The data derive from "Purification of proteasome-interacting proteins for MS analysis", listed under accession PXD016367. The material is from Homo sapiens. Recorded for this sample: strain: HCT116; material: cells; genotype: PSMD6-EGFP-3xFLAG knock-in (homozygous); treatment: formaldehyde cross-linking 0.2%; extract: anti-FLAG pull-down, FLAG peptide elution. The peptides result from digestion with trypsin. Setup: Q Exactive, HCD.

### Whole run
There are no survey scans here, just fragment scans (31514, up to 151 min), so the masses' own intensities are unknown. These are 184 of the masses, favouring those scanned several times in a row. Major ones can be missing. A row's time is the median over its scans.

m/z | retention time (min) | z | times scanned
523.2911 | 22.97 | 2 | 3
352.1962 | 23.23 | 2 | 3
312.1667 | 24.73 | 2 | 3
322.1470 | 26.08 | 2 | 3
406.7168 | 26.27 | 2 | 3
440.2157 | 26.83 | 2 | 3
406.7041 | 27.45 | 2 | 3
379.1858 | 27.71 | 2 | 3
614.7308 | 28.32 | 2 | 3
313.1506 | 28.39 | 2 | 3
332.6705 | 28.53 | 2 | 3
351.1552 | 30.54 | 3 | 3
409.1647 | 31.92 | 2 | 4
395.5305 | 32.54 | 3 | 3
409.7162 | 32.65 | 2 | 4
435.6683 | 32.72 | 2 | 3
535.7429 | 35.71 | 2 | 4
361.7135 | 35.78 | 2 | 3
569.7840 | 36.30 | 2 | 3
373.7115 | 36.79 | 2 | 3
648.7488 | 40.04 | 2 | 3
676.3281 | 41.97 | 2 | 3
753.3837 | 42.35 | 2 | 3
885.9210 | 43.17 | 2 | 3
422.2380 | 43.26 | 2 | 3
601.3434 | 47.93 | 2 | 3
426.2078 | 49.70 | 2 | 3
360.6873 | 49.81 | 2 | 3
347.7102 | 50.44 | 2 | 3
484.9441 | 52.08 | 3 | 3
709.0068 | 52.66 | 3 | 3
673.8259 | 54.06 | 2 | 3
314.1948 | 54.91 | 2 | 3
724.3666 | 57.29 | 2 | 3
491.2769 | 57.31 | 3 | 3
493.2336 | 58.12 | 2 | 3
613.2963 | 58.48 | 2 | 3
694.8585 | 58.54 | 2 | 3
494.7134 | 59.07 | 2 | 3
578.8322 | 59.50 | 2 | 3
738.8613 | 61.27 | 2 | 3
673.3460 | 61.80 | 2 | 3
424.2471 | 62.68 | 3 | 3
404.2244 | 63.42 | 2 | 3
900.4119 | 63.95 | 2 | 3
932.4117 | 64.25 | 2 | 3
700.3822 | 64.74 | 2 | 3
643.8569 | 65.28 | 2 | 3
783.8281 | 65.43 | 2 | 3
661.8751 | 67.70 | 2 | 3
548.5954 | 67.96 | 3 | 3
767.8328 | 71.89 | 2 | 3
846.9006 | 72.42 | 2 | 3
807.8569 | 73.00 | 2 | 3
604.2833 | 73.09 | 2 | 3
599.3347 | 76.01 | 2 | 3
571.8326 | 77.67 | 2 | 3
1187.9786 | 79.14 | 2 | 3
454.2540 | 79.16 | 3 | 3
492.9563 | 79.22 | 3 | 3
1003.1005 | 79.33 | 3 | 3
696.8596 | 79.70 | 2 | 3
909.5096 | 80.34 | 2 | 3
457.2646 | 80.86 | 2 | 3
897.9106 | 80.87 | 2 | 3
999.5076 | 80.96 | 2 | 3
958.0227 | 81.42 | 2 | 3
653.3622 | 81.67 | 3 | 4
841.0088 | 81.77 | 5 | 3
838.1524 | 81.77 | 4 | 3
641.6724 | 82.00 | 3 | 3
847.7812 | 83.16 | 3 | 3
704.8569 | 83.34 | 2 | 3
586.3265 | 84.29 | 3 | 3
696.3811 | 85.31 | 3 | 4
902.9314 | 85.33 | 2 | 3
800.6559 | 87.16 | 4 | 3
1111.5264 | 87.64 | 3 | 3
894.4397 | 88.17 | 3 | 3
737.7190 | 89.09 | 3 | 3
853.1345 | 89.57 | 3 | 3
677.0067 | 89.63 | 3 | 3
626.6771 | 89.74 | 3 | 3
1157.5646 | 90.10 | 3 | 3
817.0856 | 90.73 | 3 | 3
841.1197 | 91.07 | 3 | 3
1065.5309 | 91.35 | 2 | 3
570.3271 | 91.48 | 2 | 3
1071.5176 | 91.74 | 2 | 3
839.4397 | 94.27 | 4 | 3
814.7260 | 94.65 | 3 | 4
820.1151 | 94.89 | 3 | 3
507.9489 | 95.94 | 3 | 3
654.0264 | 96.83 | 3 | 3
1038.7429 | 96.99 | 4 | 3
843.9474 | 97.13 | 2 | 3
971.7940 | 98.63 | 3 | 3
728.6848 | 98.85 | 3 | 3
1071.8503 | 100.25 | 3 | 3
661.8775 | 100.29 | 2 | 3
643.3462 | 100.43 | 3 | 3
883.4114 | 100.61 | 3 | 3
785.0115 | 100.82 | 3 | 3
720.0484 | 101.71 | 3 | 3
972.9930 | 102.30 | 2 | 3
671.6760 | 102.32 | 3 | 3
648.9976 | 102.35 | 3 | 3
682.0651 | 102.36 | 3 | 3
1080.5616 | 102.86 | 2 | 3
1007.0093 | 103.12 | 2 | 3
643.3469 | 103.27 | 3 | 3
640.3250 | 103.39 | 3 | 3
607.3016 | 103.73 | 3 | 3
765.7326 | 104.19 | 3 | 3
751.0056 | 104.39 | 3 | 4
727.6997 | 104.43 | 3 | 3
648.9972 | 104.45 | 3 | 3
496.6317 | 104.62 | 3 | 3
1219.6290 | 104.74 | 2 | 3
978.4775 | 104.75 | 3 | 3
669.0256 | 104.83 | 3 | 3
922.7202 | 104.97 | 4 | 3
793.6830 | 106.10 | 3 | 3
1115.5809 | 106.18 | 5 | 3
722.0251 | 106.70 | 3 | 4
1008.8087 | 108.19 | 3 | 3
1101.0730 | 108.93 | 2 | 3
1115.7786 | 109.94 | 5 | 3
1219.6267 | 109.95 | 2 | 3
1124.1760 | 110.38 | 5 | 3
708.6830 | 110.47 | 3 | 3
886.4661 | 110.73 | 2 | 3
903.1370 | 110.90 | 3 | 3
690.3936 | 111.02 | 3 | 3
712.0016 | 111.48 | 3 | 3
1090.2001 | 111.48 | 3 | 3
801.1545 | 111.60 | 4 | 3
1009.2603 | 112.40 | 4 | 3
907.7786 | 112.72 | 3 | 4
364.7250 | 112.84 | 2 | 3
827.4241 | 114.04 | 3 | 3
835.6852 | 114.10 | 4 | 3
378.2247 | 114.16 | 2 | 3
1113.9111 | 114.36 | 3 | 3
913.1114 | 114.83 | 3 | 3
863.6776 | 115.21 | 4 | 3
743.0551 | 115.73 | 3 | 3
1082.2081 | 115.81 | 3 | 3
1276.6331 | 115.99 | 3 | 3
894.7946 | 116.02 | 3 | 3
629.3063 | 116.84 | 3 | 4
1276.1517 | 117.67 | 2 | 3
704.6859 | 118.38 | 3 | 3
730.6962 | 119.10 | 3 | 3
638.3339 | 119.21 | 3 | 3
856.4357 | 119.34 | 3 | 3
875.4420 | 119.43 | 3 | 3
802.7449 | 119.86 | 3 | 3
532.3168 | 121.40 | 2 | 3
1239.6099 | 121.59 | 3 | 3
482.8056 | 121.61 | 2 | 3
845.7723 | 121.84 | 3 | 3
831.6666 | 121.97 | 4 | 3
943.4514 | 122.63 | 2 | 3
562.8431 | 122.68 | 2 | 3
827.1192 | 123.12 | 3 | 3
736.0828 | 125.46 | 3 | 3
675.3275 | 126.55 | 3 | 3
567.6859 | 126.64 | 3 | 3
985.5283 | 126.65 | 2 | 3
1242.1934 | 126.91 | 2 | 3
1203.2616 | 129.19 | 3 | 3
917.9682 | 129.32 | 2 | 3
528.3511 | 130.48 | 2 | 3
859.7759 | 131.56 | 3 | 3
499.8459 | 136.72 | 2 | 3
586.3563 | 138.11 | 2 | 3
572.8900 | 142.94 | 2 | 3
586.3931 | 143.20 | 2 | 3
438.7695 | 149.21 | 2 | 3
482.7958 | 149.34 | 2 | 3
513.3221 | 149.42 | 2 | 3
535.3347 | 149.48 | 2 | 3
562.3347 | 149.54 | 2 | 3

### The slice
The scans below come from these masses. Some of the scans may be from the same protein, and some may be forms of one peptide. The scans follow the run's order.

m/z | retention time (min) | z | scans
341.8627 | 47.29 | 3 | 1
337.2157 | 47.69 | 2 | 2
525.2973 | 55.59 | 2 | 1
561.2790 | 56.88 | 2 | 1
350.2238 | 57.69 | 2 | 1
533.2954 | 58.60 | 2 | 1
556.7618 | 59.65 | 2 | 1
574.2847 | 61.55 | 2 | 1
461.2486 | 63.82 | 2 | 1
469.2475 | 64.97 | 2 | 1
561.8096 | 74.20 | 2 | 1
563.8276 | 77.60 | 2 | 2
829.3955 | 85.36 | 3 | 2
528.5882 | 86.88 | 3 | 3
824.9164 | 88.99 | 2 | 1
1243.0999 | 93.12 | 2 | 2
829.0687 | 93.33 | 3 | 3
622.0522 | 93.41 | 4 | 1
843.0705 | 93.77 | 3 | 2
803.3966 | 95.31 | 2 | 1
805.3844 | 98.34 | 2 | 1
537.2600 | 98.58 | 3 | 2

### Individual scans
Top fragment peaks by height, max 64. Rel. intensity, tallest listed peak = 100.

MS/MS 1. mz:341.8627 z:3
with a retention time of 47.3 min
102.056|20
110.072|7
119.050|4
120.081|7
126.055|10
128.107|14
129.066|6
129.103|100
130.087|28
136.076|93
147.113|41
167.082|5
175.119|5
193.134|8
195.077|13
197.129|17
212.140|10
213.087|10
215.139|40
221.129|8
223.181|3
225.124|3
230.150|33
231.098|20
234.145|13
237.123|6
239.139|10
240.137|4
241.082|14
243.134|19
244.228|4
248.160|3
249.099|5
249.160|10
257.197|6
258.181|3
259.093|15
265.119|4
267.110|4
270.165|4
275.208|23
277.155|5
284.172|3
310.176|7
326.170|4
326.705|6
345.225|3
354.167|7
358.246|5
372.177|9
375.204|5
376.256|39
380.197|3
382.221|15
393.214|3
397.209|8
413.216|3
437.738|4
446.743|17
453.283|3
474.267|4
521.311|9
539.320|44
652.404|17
Sequence: LEELYTKK
Conf.: 0.99
Fragment matches:
102.056|20 imm(E)
110.072|7 ?
119.050|4 ?
120.081|7 ?
126.055|10 ?
128.107|14 ?
129.066|6 ?
129.103|100 y1-H2O
130.087|28 y1-NH3
136.076|93 imm(Y)
147.113|41 y1
167.082|5 ?
175.119|5 ?
193.134|8 ?
195.077|13 ?
197.129|17 ?
212.140|10 internal TK-H2O
213.087|10 ?
215.139|40 a2
221.129|8 ?
223.181|3 ?
225.124|3 b2-H2O
230.150|33 internal TK
231.098|20 internal EE-CO
234.145|13 ?
237.123|6 internal YT-CO
239.139|10 ?
240.137|4 ?
241.082|14 internal EE-H2O
243.134|19 b2
244.228|4 ?
248.160|3 ?
249.099|5 ?
249.160|10 internal LY-CO
257.197|6 y2-H2O
258.181|3 y2-NH3
259.093|15 internal EE
265.119|4 internal YT
267.110|4 ?
270.165|4 y4++
275.208|23 y2
277.155|5 internal LY
284.172|3 ?
310.176|7 ?
326.170|4 ?
326.705|6 y5++
345.225|3 ?
354.167|7 b3-H2O
358.246|5 y3-H2O
372.177|9 b3
375.204|5 internal YTK-H2O
376.256|39 y3
380.197|3 ?
382.221|15 y6-H2O++
393.214|3 internal YTK
397.209|8 ?
413.216|3 ?
437.738|4 ?
446.743|17 y7-H2O++
453.283|3 ?
474.267|4 ?
521.311|9 y4-H2O
539.320|44 y4
652.404|17 y5

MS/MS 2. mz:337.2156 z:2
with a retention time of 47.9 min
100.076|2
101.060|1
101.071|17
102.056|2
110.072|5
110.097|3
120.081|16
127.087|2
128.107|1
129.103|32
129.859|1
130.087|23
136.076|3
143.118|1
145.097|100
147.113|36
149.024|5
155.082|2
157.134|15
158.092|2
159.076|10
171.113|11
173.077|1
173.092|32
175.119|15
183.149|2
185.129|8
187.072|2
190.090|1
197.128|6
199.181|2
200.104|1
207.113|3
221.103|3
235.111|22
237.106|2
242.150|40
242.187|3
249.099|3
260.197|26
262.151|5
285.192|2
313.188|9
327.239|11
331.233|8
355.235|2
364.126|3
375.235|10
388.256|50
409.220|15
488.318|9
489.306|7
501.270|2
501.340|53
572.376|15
Sequence: TAIGALK
Conf.: 0.99
Fragment matches:
100.076|2 ?
101.060|1 ?
101.071|17 ?
102.056|2 ?
110.072|5 ?
110.097|3 ?
120.081|16 ?
127.087|2 ?
128.107|1 ?
129.103|32 y1-H2O
129.859|1 ?
130.087|23 y1-NH3
136.076|3 ?
143.118|1 internal IG-CO
145.097|100 a2
147.113|36 y1
149.024|5 ?
155.082|2 b2-H2O
157.134|15 internal AI-CO
158.092|2 ?
159.076|10 ?
171.113|11 internal IG
173.077|1 ?
173.092|32 b2
175.119|15 ?
183.149|2 ?
185.129|8 internal AI
187.072|2 ?
190.090|1 ?
197.128|6 ?
199.181|2 ?
200.104|1 ?
207.113|3 ?
221.103|3 ?
235.111|22 ?
237.106|2 ?
242.150|40 internal AIG
242.187|3 y2-H2O
249.099|3 ?
260.197|26 y2
262.151|5 ?
285.192|2 ?
313.188|9 internal AIGA
327.239|11 ?
331.233|8 y3
355.235|2 internal IGAL
364.126|3 ?
375.235|10 ?
388.256|50 y4
409.220|15 ?
488.318|9 ?
489.306|7 ?
501.270|2 ?
501.340|53 y5
572.376|15 y6

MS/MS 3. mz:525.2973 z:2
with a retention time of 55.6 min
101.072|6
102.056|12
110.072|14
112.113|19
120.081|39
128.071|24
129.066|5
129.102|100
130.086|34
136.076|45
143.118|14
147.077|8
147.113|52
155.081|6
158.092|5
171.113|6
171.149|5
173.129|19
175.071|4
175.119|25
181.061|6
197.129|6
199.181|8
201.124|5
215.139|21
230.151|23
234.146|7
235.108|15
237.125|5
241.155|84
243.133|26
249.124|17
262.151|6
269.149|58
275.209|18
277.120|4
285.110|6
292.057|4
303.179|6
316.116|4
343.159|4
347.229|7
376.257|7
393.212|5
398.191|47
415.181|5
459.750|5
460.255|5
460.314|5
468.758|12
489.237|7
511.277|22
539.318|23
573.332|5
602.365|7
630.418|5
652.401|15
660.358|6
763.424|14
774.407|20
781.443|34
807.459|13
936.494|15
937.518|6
Sequence: unidentified

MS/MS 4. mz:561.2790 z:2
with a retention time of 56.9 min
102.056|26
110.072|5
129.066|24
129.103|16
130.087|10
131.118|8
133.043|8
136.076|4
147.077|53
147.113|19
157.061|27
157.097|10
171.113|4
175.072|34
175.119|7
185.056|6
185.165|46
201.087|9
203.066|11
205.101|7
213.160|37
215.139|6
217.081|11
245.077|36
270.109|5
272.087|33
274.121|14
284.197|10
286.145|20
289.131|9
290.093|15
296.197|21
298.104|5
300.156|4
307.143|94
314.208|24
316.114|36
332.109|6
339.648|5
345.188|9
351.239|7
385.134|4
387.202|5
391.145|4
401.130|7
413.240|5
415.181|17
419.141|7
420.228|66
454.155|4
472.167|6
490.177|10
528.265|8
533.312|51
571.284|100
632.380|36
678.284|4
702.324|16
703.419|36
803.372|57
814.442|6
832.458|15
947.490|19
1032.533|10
Sequence: SSDEAVILC[Carbamidomethyl]K
Conf.: 0.99
Fragment matches:
102.056|26 imm(E)
110.072|5 ?
129.066|24 ?
129.103|16 y1-H2O
130.087|10 y1-NH3
131.118|8 ?
133.043|8 imm(C(cam))
136.076|4 ?
147.077|53 a2
147.113|19 y1
157.061|27 b2-H2O
157.097|10 ?
171.113|4 internal AV
175.072|34 b2
175.119|7 ?
185.056|6 internal SD-H2O
185.165|46 internal VI-CO
201.087|9 internal EA
203.066|11 internal SD
205.101|7 ?
213.160|37 internal VI
215.139|6 ?
217.081|11 internal DE-CO
245.077|36 internal DE
270.109|5 ?
272.087|33 b3-H2O
274.121|14 internal LC[Carbamidomethyl]
284.197|10 internal AVI
286.145|20 ?
289.131|9 y2-H2O
290.093|15 ?
296.197|21 ?
298.104|5 internal DEA-H2O
300.156|4 internal EAV
307.143|94 y2
314.208|24 ?
316.114|36 internal DEA
332.109|6 internal SDE
339.648|5 ?
345.188|9 ?
351.239|7 ?
385.134|4 ?
387.202|5 ?
391.145|4 a4
401.130|7 b4-H2O
413.240|5 internal EAVI
415.181|17 internal DEAV
419.141|7 b4
420.228|66 y3
454.155|4 ?
472.167|6 b5-H2O
490.177|10 b5
528.265|8 ?
533.312|51 y4
571.284|100 ?
632.380|36 y5
678.284|4 ?
702.324|16 ?
703.419|36 y6
803.372|57 ?
814.442|6 y7-H2O
832.458|15 y7
947.490|19 y8
1032.533|10 ?

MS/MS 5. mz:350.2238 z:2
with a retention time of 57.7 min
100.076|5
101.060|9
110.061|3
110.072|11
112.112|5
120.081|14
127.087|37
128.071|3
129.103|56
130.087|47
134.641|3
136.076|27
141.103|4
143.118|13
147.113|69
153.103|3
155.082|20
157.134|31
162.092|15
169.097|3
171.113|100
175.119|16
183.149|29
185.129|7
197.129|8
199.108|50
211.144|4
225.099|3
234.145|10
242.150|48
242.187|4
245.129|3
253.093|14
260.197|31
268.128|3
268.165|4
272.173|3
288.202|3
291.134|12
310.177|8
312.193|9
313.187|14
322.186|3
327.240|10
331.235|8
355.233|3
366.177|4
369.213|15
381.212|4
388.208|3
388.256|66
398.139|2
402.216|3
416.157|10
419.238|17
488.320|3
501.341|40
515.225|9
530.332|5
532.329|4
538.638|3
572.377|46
Relative to scan 2, this peptide measures about 26.02 Da heavier. The peaks in common include scan 2's y1, y2, y3, y4, y5 and y6. Shifted by that mass: scan 2's b2 to 199.11.
Sequence: [Delta:H(2)C(2)]-TAIGALK
Conf.: 0.85
Fragment matches:
100.076|5 a1
101.060|9 ?
110.061|3 ?
110.072|11 ?
112.112|5 ?
120.081|14 ?
127.087|37 ?
128.071|3 b1
129.103|56 y1-H2O
130.087|47 y1-NH3
134.641|3 ?
136.076|27 ?
141.103|4 ?
143.118|13 ?
147.113|69 y1
153.103|3 ?
155.082|20 ?
157.134|31 internal AI-CO
162.092|15 ?
169.097|3 ?
171.113|100 a2
175.119|16 ?
183.149|29 ?
185.129|7 internal AI
197.129|8 ?
199.108|50 b2
211.144|4 ?
225.099|3 ?
234.145|10 ?
242.150|48 internal AIG
242.187|4 y2-H2O
245.129|3 ?
253.093|14 ?
260.197|31 y2
268.128|3 ?
268.165|4 ?
272.173|3 ?
288.202|3 ?
291.134|12 ?
310.177|8 ?
312.193|9 b3
313.187|14 internal AIGA
322.186|3 ?
327.240|10 ?
331.235|8 y3
355.233|3 internal IGAL
366.177|4 ?
369.213|15 b4
381.212|4 ?
388.208|3 ?
388.256|66 y4
398.139|2 ?
402.216|3 ?
416.157|10 ?
419.238|17 ?
488.320|3 ?
501.341|40 y5
515.225|9 ?
530.332|5 ?
532.329|4 ?
538.638|3 ?
572.377|46 y6

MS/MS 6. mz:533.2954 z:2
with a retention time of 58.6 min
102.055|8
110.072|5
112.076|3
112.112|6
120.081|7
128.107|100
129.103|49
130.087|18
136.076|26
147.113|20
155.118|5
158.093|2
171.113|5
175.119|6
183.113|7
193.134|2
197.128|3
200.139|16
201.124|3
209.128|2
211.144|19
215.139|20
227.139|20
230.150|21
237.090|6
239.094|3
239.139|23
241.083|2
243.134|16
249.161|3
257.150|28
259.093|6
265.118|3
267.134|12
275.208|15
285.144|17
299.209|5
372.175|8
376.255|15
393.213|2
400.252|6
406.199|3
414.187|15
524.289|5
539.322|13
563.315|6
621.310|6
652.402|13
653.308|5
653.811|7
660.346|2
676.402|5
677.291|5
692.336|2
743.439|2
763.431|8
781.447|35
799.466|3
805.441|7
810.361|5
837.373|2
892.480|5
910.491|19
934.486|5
Compared with scan 1, this peptide measures about 42.01 Da heavier. The peaks in common include scan 1's y1, y2, y3, y4 and y5. Moved by the same mass: that scan's b2 to 285.14, b3 to 414.19.
Sequence: [Acetyl]-LEELYTKK
Conf.: 0.85
Fragment matches:
102.055|8 imm(E)
110.072|5 ?
112.076|3 ?
112.112|6 ?
120.081|7 ?
128.107|100 a1
129.103|49 y1-H2O
130.087|18 y1-NH3
136.076|26 imm(Y)
147.113|20 y1
155.118|5 ?
158.093|2 ?
171.113|5 ?
175.119|6 ?
183.113|7 ?
193.134|2 ?
197.128|3 ?
200.139|16 ?
201.124|3 ?
209.128|2 ?
211.144|19 ?
215.139|20 internal EL-CO
227.139|20 ?
230.150|21 internal TK
237.090|6 ?
239.094|3 ?
239.139|23 ?
241.083|2 internal EE-H2O
243.134|16 internal EL
249.161|3 ?
257.150|28 a2
259.093|6 internal EE
265.118|3 internal YT
267.134|12 b2-H2O
275.208|15 y2
285.144|17 b2
299.209|5 ?
372.175|8 internal EEL
376.255|15 y3
393.213|2 internal YTK
400.252|6 ?
406.199|3 internal ELY
414.187|15 b3
524.289|5 prec-H2O++
539.322|13 y4
563.315|6 ?
621.310|6 ?
652.402|13 y5
653.308|5 ?
653.811|7 ?
660.346|2 ?
676.402|5 ?
677.291|5 ?
692.336|2 ?
743.439|2 ?
763.431|8 y6-H2O
781.447|35 y6
799.466|3 ?
805.441|7 ?
810.361|5 ?
837.373|2 ?
892.480|5 y7-H2O
910.491|19 y7
934.486|5 ?

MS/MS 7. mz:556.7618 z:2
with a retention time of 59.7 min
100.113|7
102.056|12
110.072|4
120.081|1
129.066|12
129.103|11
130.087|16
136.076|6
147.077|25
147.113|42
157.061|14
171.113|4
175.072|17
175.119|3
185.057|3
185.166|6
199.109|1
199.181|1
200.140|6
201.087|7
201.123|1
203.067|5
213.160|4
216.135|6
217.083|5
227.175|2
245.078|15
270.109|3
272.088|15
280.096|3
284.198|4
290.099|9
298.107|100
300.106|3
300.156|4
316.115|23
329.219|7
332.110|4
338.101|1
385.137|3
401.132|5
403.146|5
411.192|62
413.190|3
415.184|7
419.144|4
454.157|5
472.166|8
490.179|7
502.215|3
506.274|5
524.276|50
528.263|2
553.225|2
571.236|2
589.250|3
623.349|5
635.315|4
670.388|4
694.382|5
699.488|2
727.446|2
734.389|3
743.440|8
Against scan 4, the neutral mass is about 9.03 Da lighter. The peaks in common include that scan's b2, b4, b5 and y1. Moved by the same mass: scan 4's y2 to 298.11, y3 to 411.19, y4 to 524.28, y5 to 623.35, y6 to 694.38.
Sequence: SSDEAVILC[Trioxidation]K
Conf.: 0.90
Fragment matches:
100.113|7 ?
102.056|12 imm(E)
110.072|4 ?
120.081|1 ?
129.066|12 ?
129.103|11 y1-H2O
130.087|16 y1-NH3
136.076|6 ?
147.077|25 a2
147.113|42 y1
157.061|14 b2-H2O
171.113|4 internal AV
175.072|17 b2
175.119|3 ?
185.057|3 internal SD-H2O
185.166|6 internal VI-CO
199.109|1 ?
199.181|1 internal IL-CO
200.140|6 ?
201.087|7 internal EA
201.123|1 ?
203.067|5 internal SD
213.160|4 internal VI
216.135|6 ?
217.083|5 internal DE-CO
227.175|2 internal IL
245.078|15 internal DE
270.109|3 ?
272.088|15 b3-H2O
280.096|3 y2-H2O
284.198|4 internal AVI
290.099|9 b3
298.107|100 y2
300.106|3 ?
300.156|4 internal EAV
316.115|23 internal DEA
329.219|7 ?
332.110|4 internal SDE
338.101|1 ?
385.137|3 ?
401.132|5 b4-H2O
403.146|5 internal SDEA
411.192|62 y3
413.190|3 ?
415.184|7 internal DEAV
419.144|4 b4
454.157|5 ?
472.166|8 b5-H2O
490.179|7 b5
502.215|3 ?
506.274|5 ?
524.276|50 y4
528.263|2 ?
553.225|2 ?
571.236|2 b6-H2O
589.250|3 b6
623.349|5 y5
635.315|4 ?
670.388|4 ?
694.382|5 y6
699.488|2 ?
727.446|2 ?
734.389|3 ?
743.440|8 ?

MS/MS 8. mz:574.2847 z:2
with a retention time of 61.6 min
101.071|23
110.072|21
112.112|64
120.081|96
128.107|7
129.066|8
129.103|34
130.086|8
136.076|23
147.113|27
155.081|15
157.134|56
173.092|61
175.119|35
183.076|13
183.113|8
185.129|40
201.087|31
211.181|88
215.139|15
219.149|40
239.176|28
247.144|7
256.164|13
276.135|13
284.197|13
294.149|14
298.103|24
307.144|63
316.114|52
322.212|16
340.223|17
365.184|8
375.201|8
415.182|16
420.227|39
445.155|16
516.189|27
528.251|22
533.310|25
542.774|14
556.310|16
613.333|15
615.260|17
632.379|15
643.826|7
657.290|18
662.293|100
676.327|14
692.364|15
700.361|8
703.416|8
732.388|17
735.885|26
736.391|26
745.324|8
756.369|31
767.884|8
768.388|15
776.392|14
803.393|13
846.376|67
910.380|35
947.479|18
Compared with scan 4, this peptide measures about 26.01 Da heavier. The peaks in common include that scan's y1, y2, y3, y4, y5, y6 and y8. Moved by the same mass: that scan's b2 to 201.09, b4 to 445.16, b5 to 516.19.
Sequence: [Delta:H(2)C(2)]-SSDEAVILC[Carbamidomethyl]K
Conf.: 0.85
Fragment matches:
101.071|23 ?
110.072|21 ?
112.112|64 ?
120.081|96 ?
128.107|7 ?
129.066|8 ?
129.103|34 y1-H2O
130.086|8 y1-NH3
136.076|23 ?
147.113|27 y1
155.081|15 ?
157.134|56 ?
173.092|61 a2
175.119|35 ?
183.076|13 b2-H2O
183.113|8 ?
185.129|40 ?
201.087|31 b2
211.181|88 ?
215.139|15 ?
219.149|40 ?
239.176|28 ?
247.144|7 ?
256.164|13 ?
276.135|13 ?
284.197|13 internal AVI
294.149|14 ?
298.103|24 b3-H2O
307.144|63 y2
316.114|52 b3
322.212|16 ?
340.223|17 ?
365.184|8 ?
375.201|8 ?
415.182|16 internal DEAV
420.227|39 y3
445.155|16 b4
516.189|27 b5
528.251|22 ?
533.310|25 y4
542.774|14 ?
556.310|16 ?
613.333|15 ?
615.260|17 b6
632.379|15 y5
643.826|7 ?
657.290|18 ?
662.293|100 ?
676.327|14 ?
692.364|15 ?
700.361|8 ?
703.416|8 y6
732.388|17 ?
735.885|26 ?
736.391|26 ?
745.324|8 ?
756.369|31 ?
767.884|8 ?
768.388|15 ?
776.392|14 ?
803.393|13 ?
846.376|67 ?
910.380|35 ?
947.479|18 y8

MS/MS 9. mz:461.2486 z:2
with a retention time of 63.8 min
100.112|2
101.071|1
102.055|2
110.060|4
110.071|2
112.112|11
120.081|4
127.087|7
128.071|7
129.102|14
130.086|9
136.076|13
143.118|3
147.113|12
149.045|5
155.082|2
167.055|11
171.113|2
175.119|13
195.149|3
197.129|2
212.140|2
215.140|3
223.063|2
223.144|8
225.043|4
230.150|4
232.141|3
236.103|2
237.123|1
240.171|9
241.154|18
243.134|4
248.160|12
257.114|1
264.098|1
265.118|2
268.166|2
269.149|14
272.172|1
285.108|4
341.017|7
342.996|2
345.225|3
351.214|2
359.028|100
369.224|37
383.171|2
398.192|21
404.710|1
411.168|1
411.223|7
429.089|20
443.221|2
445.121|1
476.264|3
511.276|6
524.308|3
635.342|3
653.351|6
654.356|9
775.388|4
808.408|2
Sequence: no reliable match

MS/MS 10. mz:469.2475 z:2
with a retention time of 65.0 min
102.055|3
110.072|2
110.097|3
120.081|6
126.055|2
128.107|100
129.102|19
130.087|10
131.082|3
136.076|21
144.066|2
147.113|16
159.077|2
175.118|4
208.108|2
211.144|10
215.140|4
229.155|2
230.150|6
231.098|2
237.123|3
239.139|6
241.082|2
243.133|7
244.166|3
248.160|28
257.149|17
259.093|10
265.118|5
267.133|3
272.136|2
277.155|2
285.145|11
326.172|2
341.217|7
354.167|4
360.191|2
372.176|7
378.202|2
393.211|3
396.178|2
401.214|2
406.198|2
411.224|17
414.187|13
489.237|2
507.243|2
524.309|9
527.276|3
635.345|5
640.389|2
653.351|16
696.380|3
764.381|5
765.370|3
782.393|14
Against scan 6, this peptide measures about 128.10 Da lighter. Shared peaks include scan 6's b2, b3 and y1. Moved by the same mass: scan 6's y3 to 248.16 (y2 here), y4 to 411.22 (y3 here), y5 to 524.31 (y4 here), y6 to 653.35 (y5 here), y7 to 782.39 (y6 here).
Sequence: [Acetyl]-LEELYTK
Conf.: 0.85
Fragment matches:
102.055|3 imm(E)
110.072|2 ?
110.097|3 ?
120.081|6 ?
126.055|2 ?
128.107|100 a1
129.102|19 y1-H2O
130.087|10 y1-NH3
131.082|3 ?
136.076|21 imm(Y)
144.066|2 ?
147.113|16 y1
159.077|2 ?
175.118|4 ?
208.108|2 ?
211.144|10 ?
215.140|4 internal EL-CO
229.155|2 ?
230.150|6 y2-H2O
231.098|2 internal EE-CO
237.123|3 internal YT-CO
239.139|6 ?
241.082|2 internal EE-H2O
243.133|7 internal EL
244.166|3 ?
248.160|28 y2
257.149|17 a2
259.093|10 internal EE
265.118|5 internal YT
267.133|3 b2-H2O
272.136|2 ?
277.155|2 internal LY
285.145|11 b2
326.172|2 ?
341.217|7 ?
354.167|4 internal EEL-H2O
360.191|2 internal LYT-H2O
372.176|7 internal EEL
378.202|2 internal LYT
393.211|3 y3-H2O
396.178|2 b3-H2O
401.214|2 ?
406.198|2 internal ELY
411.224|17 y3
414.187|13 b3
489.237|2 ?
507.243|2 internal ELYT
524.309|9 y4
527.276|3 b4
635.345|5 y5-H2O
640.389|2 ?
653.351|16 y5
696.380|3 ?
764.381|5 y6-H2O
765.370|3 y6-NH3
782.393|14 y6

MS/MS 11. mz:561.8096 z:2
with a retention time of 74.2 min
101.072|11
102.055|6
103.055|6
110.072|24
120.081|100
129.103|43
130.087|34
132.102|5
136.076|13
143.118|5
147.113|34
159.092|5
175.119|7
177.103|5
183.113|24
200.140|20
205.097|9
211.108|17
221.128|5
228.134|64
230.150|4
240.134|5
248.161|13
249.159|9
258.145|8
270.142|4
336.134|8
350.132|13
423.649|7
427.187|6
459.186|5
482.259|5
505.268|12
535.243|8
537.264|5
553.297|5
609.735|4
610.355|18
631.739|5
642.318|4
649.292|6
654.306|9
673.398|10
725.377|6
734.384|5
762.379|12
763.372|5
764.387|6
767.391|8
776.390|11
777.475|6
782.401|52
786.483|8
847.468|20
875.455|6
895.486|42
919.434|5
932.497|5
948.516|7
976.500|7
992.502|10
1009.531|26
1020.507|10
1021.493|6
Sequence: LNIGDLQVTK and a sodium ion in place of a proton (+21.982 Da), position not fixed by the fragments
Conf.: 0.90
Fragment matches:
101.072|11 imm(Q)
102.055|6 ?
103.055|6 ?
110.072|24 ?
120.081|100 ?
129.103|43 y1-H2O
130.087|34 y1-NH3
132.102|5 ?
136.076|13 ?
143.118|5 ?
147.113|34 y1
159.092|5 ?
175.119|7 ?
177.103|5 ?
183.113|24 ?
200.140|20 a2
205.097|9 ?
211.108|17 b2-NH3
221.128|5 ?
228.134|64 b2
230.150|4 y2-H2O
240.134|5 ?
248.161|13 y2
249.159|9 ?
258.145|8 ?
270.142|4 ?
336.134|8 ?
350.132|13 ?
423.649|7 ?
427.187|6 ?
459.186|5 ?
482.259|5 ?
505.268|12 y9++
535.243|8 b5
537.264|5 ?
553.297|5 prec-NH3++
609.735|4 ?
610.355|18 ?
631.739|5 ?
642.318|4 ?
649.292|6 ?
654.306|9 ?
673.398|10 ?
725.377|6 y6
734.384|5 ?
762.379|12 ?
763.372|5 ?
764.387|6 y7-H2O
767.391|8 ?
776.390|11 b7
777.475|6 ?
782.401|52 y7
786.483|8 ?
847.468|20 a8
875.455|6 b8
895.486|42 y8
919.434|5 ?
932.497|5 ?
948.516|7 a9
976.500|7 b9
992.502|10 y9-NH3
1009.531|26 y9
1020.507|10 ?
1021.493|6 ?

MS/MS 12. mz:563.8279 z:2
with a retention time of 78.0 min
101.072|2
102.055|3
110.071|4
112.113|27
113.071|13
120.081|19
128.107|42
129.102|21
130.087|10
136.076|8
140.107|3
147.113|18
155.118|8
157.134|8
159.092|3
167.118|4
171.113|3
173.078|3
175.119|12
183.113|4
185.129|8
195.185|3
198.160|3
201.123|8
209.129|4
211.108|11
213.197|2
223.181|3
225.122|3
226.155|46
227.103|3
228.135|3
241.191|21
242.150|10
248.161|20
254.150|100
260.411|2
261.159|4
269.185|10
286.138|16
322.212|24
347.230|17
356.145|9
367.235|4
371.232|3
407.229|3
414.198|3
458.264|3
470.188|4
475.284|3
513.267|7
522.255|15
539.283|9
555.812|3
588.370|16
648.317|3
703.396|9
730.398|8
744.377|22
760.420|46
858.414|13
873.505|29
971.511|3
Relative to scan 11, the neutral mass is about 4.04 Da heavier. Recurring here: that scan's y1 and y2. Shifted by that mass: that scan's b5 to 539.28.
Sequence: [Delta:H(2)C(2)]-LNIGDLQVTK
Conf.: 0.90
Fragment matches:
101.072|2 imm(Q)
102.055|3 ?
110.071|4 ?
112.113|27 a1
113.071|13 ?
120.081|19 ?
128.107|42 ?
129.102|21 y1-H2O
130.087|10 y1-NH3
136.076|8 ?
140.107|3 b1
147.113|18 y1
155.118|8 ?
157.134|8 ?
159.092|3 ?
167.118|4 ?
171.113|3 internal IG
173.078|3 ?
175.119|12 ?
183.113|4 internal VT-H2O
185.129|8 ?
195.185|3 ?
198.160|3 ?
201.123|8 internal VT
209.129|4 ?
211.108|11 ?
213.197|2 ?
223.181|3 ?
225.122|3 ?
226.155|46 a2
227.103|3 ?
228.135|3 internal NI
241.191|21 ?
242.150|10 internal LQ
248.161|20 y2
254.150|100 b2
260.411|2 ?
261.159|4 ?
269.185|10 ?
286.138|16 internal IGD
322.212|24 ?
347.230|17 y3
356.145|9 ?
367.235|4 b3
371.232|3 ?
407.229|3 b4-NH3
414.198|3 internal GDLQ
458.264|3 y4-NH3
470.188|4 ?
475.284|3 y4
513.267|7 ?
522.255|15 b5-NH3
539.283|9 b5
555.812|3 ?
588.370|16 y5
648.317|3 ?
703.396|9 y6
730.398|8 ?
744.377|22 ?
760.420|46 y7
858.414|13 ?
873.505|29 y8
971.511|3 ?

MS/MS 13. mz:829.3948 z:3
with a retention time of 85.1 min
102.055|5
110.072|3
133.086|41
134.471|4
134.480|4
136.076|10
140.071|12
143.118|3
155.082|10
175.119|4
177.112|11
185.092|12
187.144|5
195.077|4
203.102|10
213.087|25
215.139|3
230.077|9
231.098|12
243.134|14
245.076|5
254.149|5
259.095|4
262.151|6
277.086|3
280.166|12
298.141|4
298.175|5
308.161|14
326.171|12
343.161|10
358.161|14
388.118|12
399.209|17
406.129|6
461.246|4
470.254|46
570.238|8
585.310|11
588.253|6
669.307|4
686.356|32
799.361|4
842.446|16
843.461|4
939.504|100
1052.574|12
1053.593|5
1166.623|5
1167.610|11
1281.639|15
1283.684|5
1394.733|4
Sequence: ETIEDVEEM[Oxidation]LNN[Deamidated]LPGVTSVHSR
Conf.: 0.60
Other contenders: ETIEDVEEM[Oxidation]LN[Deamidated]NLPGVTSVHSR (0.35)
Too few site-determining ions to place the modification firmly.
Fragment matches (best match):
102.055|5 a1
110.072|3 imm(H)
133.086|41 ?
134.471|4 ?
134.480|4 ?
136.076|10 ?
140.071|12 ?
143.118|3 ?
155.082|10 internal PG
175.119|4 y1
177.112|11 ?
185.092|12 ?
187.144|5 internal TI-CO
195.077|4 ?
203.102|10 a2
213.087|25 b2-H2O
215.139|3 internal TI
230.077|9 internal NN[Deamidated]
231.098|12 b2
243.134|14 internal IE
245.076|5 internal ED
254.149|5 internal PGV
259.095|4 ?
262.151|6 y2
277.086|3 internal EM[Oxidation]
280.166|12 ?
298.141|4 ?
298.175|5 ?
308.161|14 ?
326.171|12 b3-H2O
343.161|10 internal LNN[Deamidated]
358.161|14 internal IED
388.118|12 internal EEM[Oxidation]-H2O
399.209|17 y3
406.129|6 internal EEM[Oxidation]
461.246|4 y9-H2O++
470.254|46 y9++
570.238|8 b5-H2O
585.310|11 y5
588.253|6 b5
669.307|4 b6-H2O
686.356|32 y6
799.361|4 ?
842.446|16 y8
843.461|4 ?
939.504|100 y9
1052.574|12 y10
1053.593|5 ?
1166.623|5 ?
1167.610|11 y11
1281.639|15 y12
1283.684|5 ?
1394.733|4 y13

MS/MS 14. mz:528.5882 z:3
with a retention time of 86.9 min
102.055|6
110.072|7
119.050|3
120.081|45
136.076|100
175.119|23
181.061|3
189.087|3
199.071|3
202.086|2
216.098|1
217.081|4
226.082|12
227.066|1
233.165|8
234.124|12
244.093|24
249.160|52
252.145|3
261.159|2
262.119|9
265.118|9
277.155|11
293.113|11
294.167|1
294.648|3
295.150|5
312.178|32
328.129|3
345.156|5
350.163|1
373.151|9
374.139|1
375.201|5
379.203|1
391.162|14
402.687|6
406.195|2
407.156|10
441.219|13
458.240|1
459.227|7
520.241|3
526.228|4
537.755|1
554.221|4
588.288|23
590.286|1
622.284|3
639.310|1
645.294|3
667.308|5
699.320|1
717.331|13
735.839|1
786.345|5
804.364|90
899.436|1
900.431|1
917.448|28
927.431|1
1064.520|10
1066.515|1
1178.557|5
Sequence: LYENFISEFEHR
Conf.: 0.99
Fragment matches:
102.055|6 imm(E)
110.072|7 imm(H)
119.050|3 ?
120.081|45 imm(F)
136.076|100 imm(Y)
175.119|23 y1
181.061|3 ?
189.087|3 internal SE-CO
199.071|3 internal SE-H2O
202.086|2 ?
216.098|1 internal EN-CO
217.081|4 internal SE
226.082|12 internal EN-H2O
227.066|1 ?
233.165|8 internal FI-CO
234.124|12 internal NF-CO
244.093|24 internal EN
249.160|52 a2
252.145|3 ?
261.159|2 internal FI
262.119|9 internal NF
265.118|9 internal YE-CO
277.155|11 b2
293.113|11 internal YE
294.167|1 y2-H2O
294.648|3 y4++
295.150|5 y2-NH3
312.178|32 y2
328.129|3 ?
345.156|5 ?
350.163|1 y5-H2O++
373.151|9 internal ENF-H2O
374.139|1 ?
375.201|5 internal NFI
379.203|1 ?
391.162|14 internal ENF
402.687|6 y6++
406.195|2 b3
407.156|10 internal YEN
441.219|13 y3
458.240|1 ?
459.227|7 y7++
520.241|3 b4
526.228|4 ?
537.755|1 ?
554.221|4 internal YENF
588.288|23 y4
590.286|1 ?
622.284|3 ?
639.310|1 a5
645.294|3 y10-H2O++
667.308|5 b5
699.320|1 y5-H2O
717.331|13 y5
735.839|1 y11++
786.345|5 ?
804.364|90 y6
899.436|1 y7-H2O
900.431|1 ?
917.448|28 y7
927.431|1 ?
1064.520|10 y8
1066.515|1 ?
1178.557|5 y9

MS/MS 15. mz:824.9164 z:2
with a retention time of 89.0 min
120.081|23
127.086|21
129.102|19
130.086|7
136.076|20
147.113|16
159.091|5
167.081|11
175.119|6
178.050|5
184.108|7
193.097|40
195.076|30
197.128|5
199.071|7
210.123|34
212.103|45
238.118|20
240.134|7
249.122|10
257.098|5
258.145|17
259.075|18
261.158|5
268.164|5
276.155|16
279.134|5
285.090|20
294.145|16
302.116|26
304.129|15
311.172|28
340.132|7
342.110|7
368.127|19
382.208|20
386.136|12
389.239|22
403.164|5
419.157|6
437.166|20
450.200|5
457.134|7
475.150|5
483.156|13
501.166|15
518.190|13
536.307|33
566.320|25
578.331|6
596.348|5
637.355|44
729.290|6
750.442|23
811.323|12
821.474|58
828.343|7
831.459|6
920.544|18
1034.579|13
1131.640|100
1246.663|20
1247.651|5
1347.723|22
Sequence: [Acetyl]-QMTDPNVALTFLEK
Conf.: 0.70
Fragment matches:
120.081|23 imm(F)
127.086|21 ?
129.102|19 y1-H2O
130.086|7 y1-NH3
136.076|20 ?
147.113|16 y1
159.091|5 ?
167.081|11 ?
175.119|6 ?
178.050|5 ?
184.108|7 internal PN-CO
193.097|40 ?
195.076|30 ?
197.128|5 ?
199.071|7 ?
210.123|34 ?
212.103|45 internal PN
238.118|20 ?
240.134|7 ?
249.122|10 internal TF
257.098|5 ?
258.145|17 y2-H2O
259.075|18 ?
261.158|5 internal FL
268.164|5 ?
276.155|16 y2
279.134|5 ?
285.090|20 b2-NH3
294.145|16 ?
302.116|26 b2
304.129|15 ?
311.172|28 internal PNV
340.132|7 ?
342.110|7 ?
368.127|19 ?
382.208|20 internal PNVA
386.136|12 b3-NH3
389.239|22 y3
403.164|5 b3
419.157|6 ?
437.166|20 ?
450.200|5 ?
457.134|7 ?
475.150|5 ?
483.156|13 ?
501.166|15 b4-NH3
518.190|13 b4
536.307|33 y4
566.320|25 y10++
578.331|6 ?
596.348|5 ?
637.355|44 y5
729.290|6 b6
750.442|23 y6
811.323|12 b7-NH3
821.474|58 y7
828.343|7 b7
831.459|6 ?
920.544|18 y8
1034.579|13 y9
1131.640|100 y10
1246.663|20 y11
1247.651|5 ?
1347.723|22 y12

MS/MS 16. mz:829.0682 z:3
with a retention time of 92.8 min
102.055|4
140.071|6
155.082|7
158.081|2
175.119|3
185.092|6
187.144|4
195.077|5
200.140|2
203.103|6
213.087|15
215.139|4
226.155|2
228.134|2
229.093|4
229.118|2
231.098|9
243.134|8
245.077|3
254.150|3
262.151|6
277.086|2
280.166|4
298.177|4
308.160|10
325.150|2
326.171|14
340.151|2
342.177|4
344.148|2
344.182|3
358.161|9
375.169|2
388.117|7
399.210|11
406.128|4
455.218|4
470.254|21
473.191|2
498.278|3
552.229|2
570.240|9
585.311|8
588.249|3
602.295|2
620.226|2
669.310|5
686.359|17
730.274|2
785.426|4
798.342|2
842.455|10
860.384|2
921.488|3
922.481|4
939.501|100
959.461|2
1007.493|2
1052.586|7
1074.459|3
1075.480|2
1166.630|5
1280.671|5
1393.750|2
Sequence: ETIEDVEEM[Oxidation]LNNLPGVTSVHSR
Conf.: 0.99
Fragment matches:
102.055|4 a1
140.071|6 ?
155.082|7 internal PG
158.081|2 ?
175.119|3 y1
185.092|6 ?
187.144|4 internal TI-CO
195.077|5 ?
200.140|2 internal LN-CO
203.103|6 a2
213.087|15 b2-H2O
215.139|4 internal TI
226.155|2 ?
228.134|2 internal LN
229.093|4 internal NN
229.118|2 internal VE
231.098|9 b2
243.134|8 internal IE
245.077|3 internal ED
254.150|3 internal PGV
262.151|6 y2
277.086|2 internal EM[Oxidation]
280.166|4 ?
298.177|4 ?
308.160|10 ?
325.150|2 ?
326.171|14 b3-H2O
340.151|2 internal IED-H2O
342.177|4 internal LNN
344.148|2 internal EDV
344.182|3 b3
358.161|9 internal IED
375.169|2 internal M[Oxidation]LN
388.117|7 internal EEM[Oxidation]-H2O
399.210|11 y3
406.128|4 internal EEM[Oxidation]
455.218|4 b4-H2O
470.254|21 y9++
473.191|2 internal EDVE
498.278|3 y4
552.229|2 ?
570.240|9 b5-H2O
585.311|8 y5
588.249|3 b5
602.295|2 ?
620.226|2 ?
669.310|5 b6-H2O
686.359|17 y6
730.274|2 ?
785.426|4 y7
798.342|2 ?
842.455|10 y8
860.384|2 ?
921.488|3 y9-H2O
922.481|4 y9-NH3
939.501|100 y9
959.461|2 ?
1007.493|2 ?
1052.586|7 y10
1074.459|3 ?
1075.480|2 ?
1166.630|5 y11
1280.671|5 y12
1393.750|2 y13

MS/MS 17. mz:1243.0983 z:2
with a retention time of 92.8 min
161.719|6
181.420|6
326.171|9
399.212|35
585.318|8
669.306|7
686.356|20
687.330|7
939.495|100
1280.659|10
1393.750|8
Same neutral mass as scan 16, in a different charge state and at about the same time. Recurring here: scan 16's y3, y5, y6, y9, y12 and y13.
Sequence: ETIEDVEEM[Oxidation]LNNLPGVTSVHSR
Conf.: 0.90
Fragment matches:
161.719|6 ?
181.420|6 ?
326.171|9 b3-H2O
399.212|35 y3
585.318|8 y5
669.306|7 b6-H2O
686.356|20 y6
687.330|7 b6
939.495|100 y9
1280.659|10 y12
1393.750|8 y13

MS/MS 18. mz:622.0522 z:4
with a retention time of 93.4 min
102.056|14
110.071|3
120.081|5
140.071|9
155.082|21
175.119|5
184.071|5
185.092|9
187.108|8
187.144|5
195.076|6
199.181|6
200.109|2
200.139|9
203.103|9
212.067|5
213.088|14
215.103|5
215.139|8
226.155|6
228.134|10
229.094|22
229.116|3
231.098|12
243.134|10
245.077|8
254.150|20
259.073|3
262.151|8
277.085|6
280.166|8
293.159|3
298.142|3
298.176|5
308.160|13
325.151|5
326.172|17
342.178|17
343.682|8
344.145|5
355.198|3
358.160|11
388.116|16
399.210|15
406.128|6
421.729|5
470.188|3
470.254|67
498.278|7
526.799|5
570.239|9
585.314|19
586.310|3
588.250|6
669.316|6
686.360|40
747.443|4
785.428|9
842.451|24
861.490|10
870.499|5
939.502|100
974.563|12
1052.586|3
Same neutral mass as scan 17, at another charge. The peaks in common include scan 17's y3, y5, y6 and y9.
Sequence: ETIEDVEEM[Oxidation]LNNLPGVTSVHSR
Conf.: 0.99
Fragment matches:
102.056|14 a1
110.071|3 imm(H)
120.081|5 ?
140.071|9 ?
155.082|21 internal PG
175.119|5 y1
184.071|5 ?
185.092|9 ?
187.108|8 internal SV
187.144|5 internal TI-CO
195.076|6 ?
199.181|6 ?
200.109|2 y3++
200.139|9 internal LN-CO
203.103|9 a2
212.067|5 ?
213.088|14 b2-H2O
215.103|5 internal DV
215.139|8 internal TI
226.155|6 ?
228.134|10 internal LN
229.094|22 internal NN
229.116|3 internal VE
231.098|12 b2
243.134|10 internal IE
245.077|8 internal ED
254.150|20 internal PGV
259.073|3 internal EM[Oxidation]-H2O
262.151|8 y2
277.085|6 internal EM[Oxidation]
280.166|8 ?
293.159|3 y5++
298.142|3 ?
298.176|5 ?
308.160|13 ?
325.151|5 ?
326.172|17 b3-H2O
342.178|17 internal LNN
343.682|8 y6++
344.145|5 internal EDV
355.198|3 internal PGVT
358.160|11 internal IED
388.116|16 internal EEM[Oxidation]-H2O
399.210|15 y3
406.128|6 internal EEM[Oxidation]
421.729|5 y8++
470.188|3 ?
470.254|67 y9++
498.278|7 y4
526.799|5 y10++
570.239|9 b5-H2O
585.314|19 y5
586.310|3 ?
588.250|6 b5
669.316|6 b6-H2O
686.360|40 y6
747.443|4 ?
785.428|9 y7
842.451|24 y8
861.490|10 ?
870.499|5 ?
939.502|100 y9
974.563|12 ?
1052.586|3 y10

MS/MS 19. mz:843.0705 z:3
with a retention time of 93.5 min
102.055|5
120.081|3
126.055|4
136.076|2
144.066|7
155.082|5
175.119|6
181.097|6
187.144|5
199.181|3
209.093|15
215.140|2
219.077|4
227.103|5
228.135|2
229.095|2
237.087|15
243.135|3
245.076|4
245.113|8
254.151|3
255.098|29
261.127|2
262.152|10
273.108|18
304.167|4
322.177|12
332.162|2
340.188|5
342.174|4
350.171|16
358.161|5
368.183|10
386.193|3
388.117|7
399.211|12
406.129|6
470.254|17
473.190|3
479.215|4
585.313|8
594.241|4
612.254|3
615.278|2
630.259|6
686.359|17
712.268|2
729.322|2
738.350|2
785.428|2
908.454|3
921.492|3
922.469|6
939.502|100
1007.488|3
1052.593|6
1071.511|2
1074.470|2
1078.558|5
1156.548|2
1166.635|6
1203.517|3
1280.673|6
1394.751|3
Relative to scan 16, the neutral mass is about 42.01 Da heavier. Recurring here: scan 16's y5, y6, y7, y9, y9++, y10, y11 and y12. Shifted by that mass: that scan's b2 to 273.11, b3 to 386.19, b5 to 630.26.
Sequence: [Acetyl]-ETIEDVEEM[Oxidation]LNNLPGVTSVHSR
Conf.: 0.90
Fragment matches:
102.055|5 imm(E)
120.081|3 ?
126.055|4 ?
136.076|2 ?
144.066|7 a1
155.082|5 internal PG
175.119|6 y1
181.097|6 ?
187.144|5 internal TI-CO
199.181|3 ?
209.093|15 ?
215.140|2 internal TI
219.077|4 ?
227.103|5 ?
228.135|2 internal LN
229.095|2 internal NN
237.087|15 ?
243.135|3 internal IE
245.076|4 internal ED
245.113|8 a2
254.151|3 internal PGV
255.098|29 b2-H2O
261.127|2 internal M[Oxidation]L
262.152|10 y2
273.108|18 b2
304.167|4 ?
322.177|12 ?
332.162|2 ?
340.188|5 ?
342.174|4 ?
350.171|16 ?
358.161|5 internal IED
368.183|10 b3-H2O
386.193|3 b3
388.117|7 internal EEM[Oxidation]-H2O
399.211|12 y3
406.129|6 internal EEM[Oxidation]
470.254|17 y9++
473.190|3 internal EDVE
479.215|4 ?
585.313|8 y5
594.241|4 ?
612.254|3 b5-H2O
615.278|2 ?
630.259|6 b5
686.359|17 y6
712.268|2 ?
729.322|2 ?
738.350|2 ?
785.428|2 y7
908.454|3 ?
921.492|3 y9-H2O
922.469|6 y9-NH3
939.502|100 y9
1007.488|3 ?
1052.593|6 y10
1071.511|2 y19++
1074.470|2 ?
1078.558|5 ?
1156.548|2 ?
1166.635|6 y11
1203.517|3 ?
1280.673|6 y12
1394.751|3 ?

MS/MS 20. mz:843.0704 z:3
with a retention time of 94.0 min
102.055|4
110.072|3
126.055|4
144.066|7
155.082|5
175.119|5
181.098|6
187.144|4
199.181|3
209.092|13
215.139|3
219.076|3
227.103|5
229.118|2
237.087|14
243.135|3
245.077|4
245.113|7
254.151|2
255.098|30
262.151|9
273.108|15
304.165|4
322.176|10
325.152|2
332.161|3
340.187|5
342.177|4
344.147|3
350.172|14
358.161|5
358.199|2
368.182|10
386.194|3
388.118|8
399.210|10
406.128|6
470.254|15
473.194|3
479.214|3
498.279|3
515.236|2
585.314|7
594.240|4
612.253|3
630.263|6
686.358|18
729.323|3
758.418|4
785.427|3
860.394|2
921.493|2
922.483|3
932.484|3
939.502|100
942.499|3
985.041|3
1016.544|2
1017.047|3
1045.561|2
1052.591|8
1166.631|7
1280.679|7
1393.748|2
Same precursor as scan 19. The peaks in common include that scan's y5, y6, y7, y9, y9++, y10, y11 and y12.
Sequence: [Acetyl]-ETIEDVEEM[Oxidation]LNNLPGVTSVHSR
Conf.: 0.90
Fragment matches:
102.055|4 imm(E)
110.072|3 imm(H)
126.055|4 ?
144.066|7 a1
155.082|5 internal PG
175.119|5 y1
181.098|6 ?
187.144|4 internal TI-CO
199.181|3 ?
209.092|13 ?
215.139|3 internal TI
219.076|3 ?
227.103|5 ?
229.118|2 internal VE
237.087|14 ?
243.135|3 internal IE
245.077|4 internal ED
245.113|7 a2
254.151|2 internal PGV
255.098|30 b2-H2O
262.151|9 y2
273.108|15 b2
304.165|4 ?
322.176|10 ?
325.152|2 ?
332.161|3 ?
340.187|5 ?
342.177|4 internal LNN
344.147|3 internal EDV
350.172|14 ?
358.161|5 internal IED
358.199|2 a3
368.182|10 b3-H2O
386.194|3 b3
388.118|8 internal EEM[Oxidation]-H2O
399.210|10 y3
406.128|6 internal EEM[Oxidation]
470.254|15 y9++
473.194|3 ?
479.214|3 ?
498.279|3 y4
515.236|2 b4
585.314|7 y5
594.240|4 ?
612.253|3 b5-H2O
630.263|6 b5
686.358|18 y6
729.323|3 b6
758.418|4 ?
785.427|3 y7
860.394|2 ?
921.493|2 y9-H2O
922.483|3 y9-NH3
932.484|3 ?
939.502|100 y9
942.499|3 ?
985.041|3 ?
1016.544|2 ?
1017.047|3 ?
1045.561|2 ?
1052.591|8 y10
1166.631|7 y11
1280.679|7 y12
1393.748|2 y13

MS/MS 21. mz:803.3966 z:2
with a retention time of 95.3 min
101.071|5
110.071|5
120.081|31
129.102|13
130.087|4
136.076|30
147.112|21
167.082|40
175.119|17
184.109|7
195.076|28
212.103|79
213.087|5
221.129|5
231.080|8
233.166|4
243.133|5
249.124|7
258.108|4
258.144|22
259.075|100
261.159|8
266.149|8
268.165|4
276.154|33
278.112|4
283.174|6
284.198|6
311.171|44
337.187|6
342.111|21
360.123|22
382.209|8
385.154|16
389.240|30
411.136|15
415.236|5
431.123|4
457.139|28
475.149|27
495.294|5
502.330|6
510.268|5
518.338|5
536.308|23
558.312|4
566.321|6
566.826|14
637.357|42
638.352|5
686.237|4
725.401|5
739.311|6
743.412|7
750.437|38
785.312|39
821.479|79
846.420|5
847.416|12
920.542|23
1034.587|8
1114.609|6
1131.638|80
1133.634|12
Sequence: [Gln->pyro-Glu]-QM[Oxidation]TDPNVALTFLEK
Conf.: 0.99
Fragment matches:
101.071|5 imm(Q)
110.071|5 ?
120.081|31 imm(F)
129.102|13 y1-H2O
130.087|4 y1-NH3
136.076|30 ?
147.112|21 y1
167.082|40 ?
175.119|17 ?
184.109|7 internal PN-CO
195.076|28 b2-CH4SO
212.103|79 internal PN
213.087|5 internal DP
221.129|5 internal TF-CO
231.080|8 a2
233.166|4 internal FL-CO
243.133|5 internal LE
249.124|7 internal TF
258.108|4 ?
258.144|22 y2-H2O
259.075|100 b2
261.159|8 internal FL
266.149|8 ?
268.165|4 ?
276.154|33 y2
278.112|4 ?
283.174|6 ?
284.198|6 internal VAL
311.171|44 internal PNV
337.187|6 ?
342.111|21 b3-H2O
360.123|22 b3
382.209|8 internal PNVA
385.154|16 ?
389.240|30 y3
411.136|15 ?
415.236|5 ?
431.123|4 ?
457.139|28 b4-H2O
475.149|27 b4
495.294|5 internal PNVAL
502.330|6 ?
510.268|5 ?
518.338|5 ?
536.308|23 y4
558.312|4 ?
566.321|6 y10++
566.826|14 ?
637.357|42 y5
638.352|5 ?
686.237|4 b6
725.401|5 ?
739.311|6 ?
743.412|7 ?
750.437|38 y6
785.312|39 b7
821.479|79 y7
846.420|5 ?
847.416|12 ?
920.542|23 y8
1034.587|8 y9
1114.609|6 y10-NH3
1131.638|80 y10
1133.634|12 ?

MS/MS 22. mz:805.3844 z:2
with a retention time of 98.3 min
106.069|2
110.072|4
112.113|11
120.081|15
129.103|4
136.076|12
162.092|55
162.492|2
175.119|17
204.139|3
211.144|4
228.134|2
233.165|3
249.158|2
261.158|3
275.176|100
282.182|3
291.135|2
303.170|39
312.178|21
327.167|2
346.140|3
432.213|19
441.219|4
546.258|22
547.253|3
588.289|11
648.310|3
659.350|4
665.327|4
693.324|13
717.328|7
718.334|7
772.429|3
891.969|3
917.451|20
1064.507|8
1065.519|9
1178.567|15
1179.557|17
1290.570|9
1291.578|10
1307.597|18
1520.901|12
Relative to scan 14, the neutral mass is about 26.01 Da heavier. Recurring here: that scan's y1, y2, y3, y4, y5, y7, y8 and y9. Moved by the same mass: that scan's b2 to 303.17, b3 to 432.21, b4 to 546.26, b5 to 693.32.
Sequence: [Delta:H(2)C(2)]-LYENFISEFEHR
Conf.: 0.85
Fragment matches:
106.069|2 ?
110.072|4 imm(H)
112.113|11 a1
120.081|15 imm(F)
129.103|4 ?
136.076|12 imm(Y)
162.092|55 ?
162.492|2 ?
175.119|17 y1
204.139|3 ?
211.144|4 ?
228.134|2 ?
233.165|3 internal FI-CO
249.158|2 ?
261.158|3 internal FI
275.176|100 a2
282.182|3 ?
291.135|2 ?
303.170|39 b2
312.178|21 y2
327.167|2 ?
346.140|3 ?
432.213|19 b3
441.219|4 y3
546.258|22 b4
547.253|3 ?
588.289|11 y4
648.310|3 ?
659.350|4 ?
665.327|4 a5
693.324|13 b5
717.328|7 y5
718.334|7 b11++
772.429|3 ?
891.969|3 ?
917.451|20 y7
1064.507|8 y8
1065.519|9 y8 isotope
1178.567|15 y9
1179.557|17 ?
1290.570|9 y10-NH3
1291.578|10 y10-NH3 isotope
1307.597|18 y10
1520.901|12 ?

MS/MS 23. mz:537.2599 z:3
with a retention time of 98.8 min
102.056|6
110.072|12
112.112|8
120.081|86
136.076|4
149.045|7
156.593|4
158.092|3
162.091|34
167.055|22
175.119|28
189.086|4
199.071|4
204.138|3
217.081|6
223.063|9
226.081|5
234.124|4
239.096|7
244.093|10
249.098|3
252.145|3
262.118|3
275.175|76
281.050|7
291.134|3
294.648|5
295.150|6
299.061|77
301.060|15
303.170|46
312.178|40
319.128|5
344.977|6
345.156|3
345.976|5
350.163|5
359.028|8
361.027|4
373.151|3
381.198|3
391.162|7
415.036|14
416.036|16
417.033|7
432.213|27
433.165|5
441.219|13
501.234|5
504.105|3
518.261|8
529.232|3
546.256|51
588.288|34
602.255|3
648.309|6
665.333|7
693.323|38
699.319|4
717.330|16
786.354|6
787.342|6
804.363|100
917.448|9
The same neutral mass as scan 22, at another charge and at about the same time. The peaks in common include that scan's b4, b5, y1, y2, y3, y4, y5 and y7.
Sequence: [Delta:H(2)C(2)]-LYENFISEFEHR
Conf.: 0.90
Fragment matches:
102.056|6 imm(E)
110.072|12 imm(H)
112.112|8 a1
120.081|86 imm(F)
136.076|4 imm(Y)
149.045|7 ?
156.593|4 y2++
158.092|3 y1-NH3
162.091|34 ?
167.055|22 ?
175.119|28 y1
189.086|4 internal SE-CO
199.071|4 internal SE-H2O
204.138|3 ?
217.081|6 internal SE
223.063|9 ?
226.081|5 internal EN-H2O
234.124|4 internal NF-CO
239.096|7 ?
244.093|10 internal EN
249.098|3 ?
252.145|3 ?
262.118|3 internal NF
275.175|76 a2
281.050|7 ?
291.134|3 ?
294.648|5 y4++
295.150|6 y2-NH3
299.061|77 ?
301.060|15 ?
303.170|46 b2
312.178|40 y2
319.128|5 ?
344.977|6 ?
345.156|3 ?
345.976|5 ?
350.163|5 y5-H2O++
359.028|8 ?
361.027|4 ?
373.151|3 internal ENF-H2O
381.198|3 ?
391.162|7 internal ENF
415.036|14 ?
416.036|16 ?
417.033|7 ?
432.213|27 b3
433.165|5 ?
441.219|13 y3
501.234|5 ?
504.105|3 ?
518.261|8 a4
529.232|3 b4-NH3
546.256|51 b4
588.288|34 y4
602.255|3 ?
648.309|6 ?
665.333|7 a5
693.323|38 b5
699.319|4 y5-H2O
717.330|16 y5
786.354|6 y6-H2O
787.342|6 y6-NH3
804.363|100 y6
917.448|9 y7

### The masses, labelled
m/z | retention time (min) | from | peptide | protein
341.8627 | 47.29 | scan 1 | LEELYTKK | PSMD13
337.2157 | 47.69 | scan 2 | TAIGALK | PSMD13
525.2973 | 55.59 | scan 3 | not assigned | -
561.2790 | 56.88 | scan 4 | SSDEAVILC[Carbamidomethyl]K | PSMD13
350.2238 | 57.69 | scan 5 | [Delta:H(2)C(2)]-TAIGALK | PSMD13
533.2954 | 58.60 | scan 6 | [Acetyl]-LEELYTKK | PSMD13
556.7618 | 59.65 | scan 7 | SSDEAVILC[Trioxidation]K | PSMD13
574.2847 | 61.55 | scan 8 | [Delta:H(2)C(2)]-SSDEAVILC[Carbamidomethyl]K | PSMD13
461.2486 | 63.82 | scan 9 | not assigned | -
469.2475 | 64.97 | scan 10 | [Acetyl]-LEELYTK | PSMD13
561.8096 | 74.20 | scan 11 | LNIGDLQVTK plus a sodium ion in place of a proton (+21.982 Da), site not determined | PSMD13
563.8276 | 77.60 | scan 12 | [Delta:H(2)C(2)]-LNIGDLQVTK | PSMD13
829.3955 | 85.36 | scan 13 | ETIEDVEEM[Oxidation]LNN[Deamidated]LPGVTSVHSR (site uncertain) | PSMD13
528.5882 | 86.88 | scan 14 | LYENFISEFEHR | PSMD13
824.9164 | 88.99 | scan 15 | [Acetyl]-QMTDPNVALTFLEK (uncertain) | PSMD13, if the peptide is right
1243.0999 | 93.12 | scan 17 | ETIEDVEEM[Oxidation]LNNLPGVTSVHSR | PSMD13
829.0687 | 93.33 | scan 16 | ETIEDVEEM[Oxidation]LNNLPGVTSVHSR | PSMD13
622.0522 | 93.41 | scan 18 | ETIEDVEEM[Oxidation]LNNLPGVTSVHSR | PSMD13
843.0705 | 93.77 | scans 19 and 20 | [Acetyl]-ETIEDVEEM[Oxidation]LNNLPGVTSVHSR | PSMD13
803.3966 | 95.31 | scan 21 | [Gln->pyro-Glu]-QM[Oxidation]TDPNVALTFLEK | PSMD13
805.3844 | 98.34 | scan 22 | [Delta:H(2)C(2)]-LYENFISEFEHR | PSMD13
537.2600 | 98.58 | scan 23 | [Delta:H(2)C(2)]-LYENFISEFEHR | PSMD13

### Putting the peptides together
- Scans 1, 2, 4, 5, 6, 7, 8, 10, 11, 12, 13, 14, 16, 17, 18, 19, 20, 21, 22 and 23: 8 peptides of 26S proteasome non-ATPase regulatory subunit 13 (PSMD13, Q9UNM6). These scans cover residues 25-32, 59-70, 86-99 and 106-154 of its 376 residues. Scan 15 may belong here too.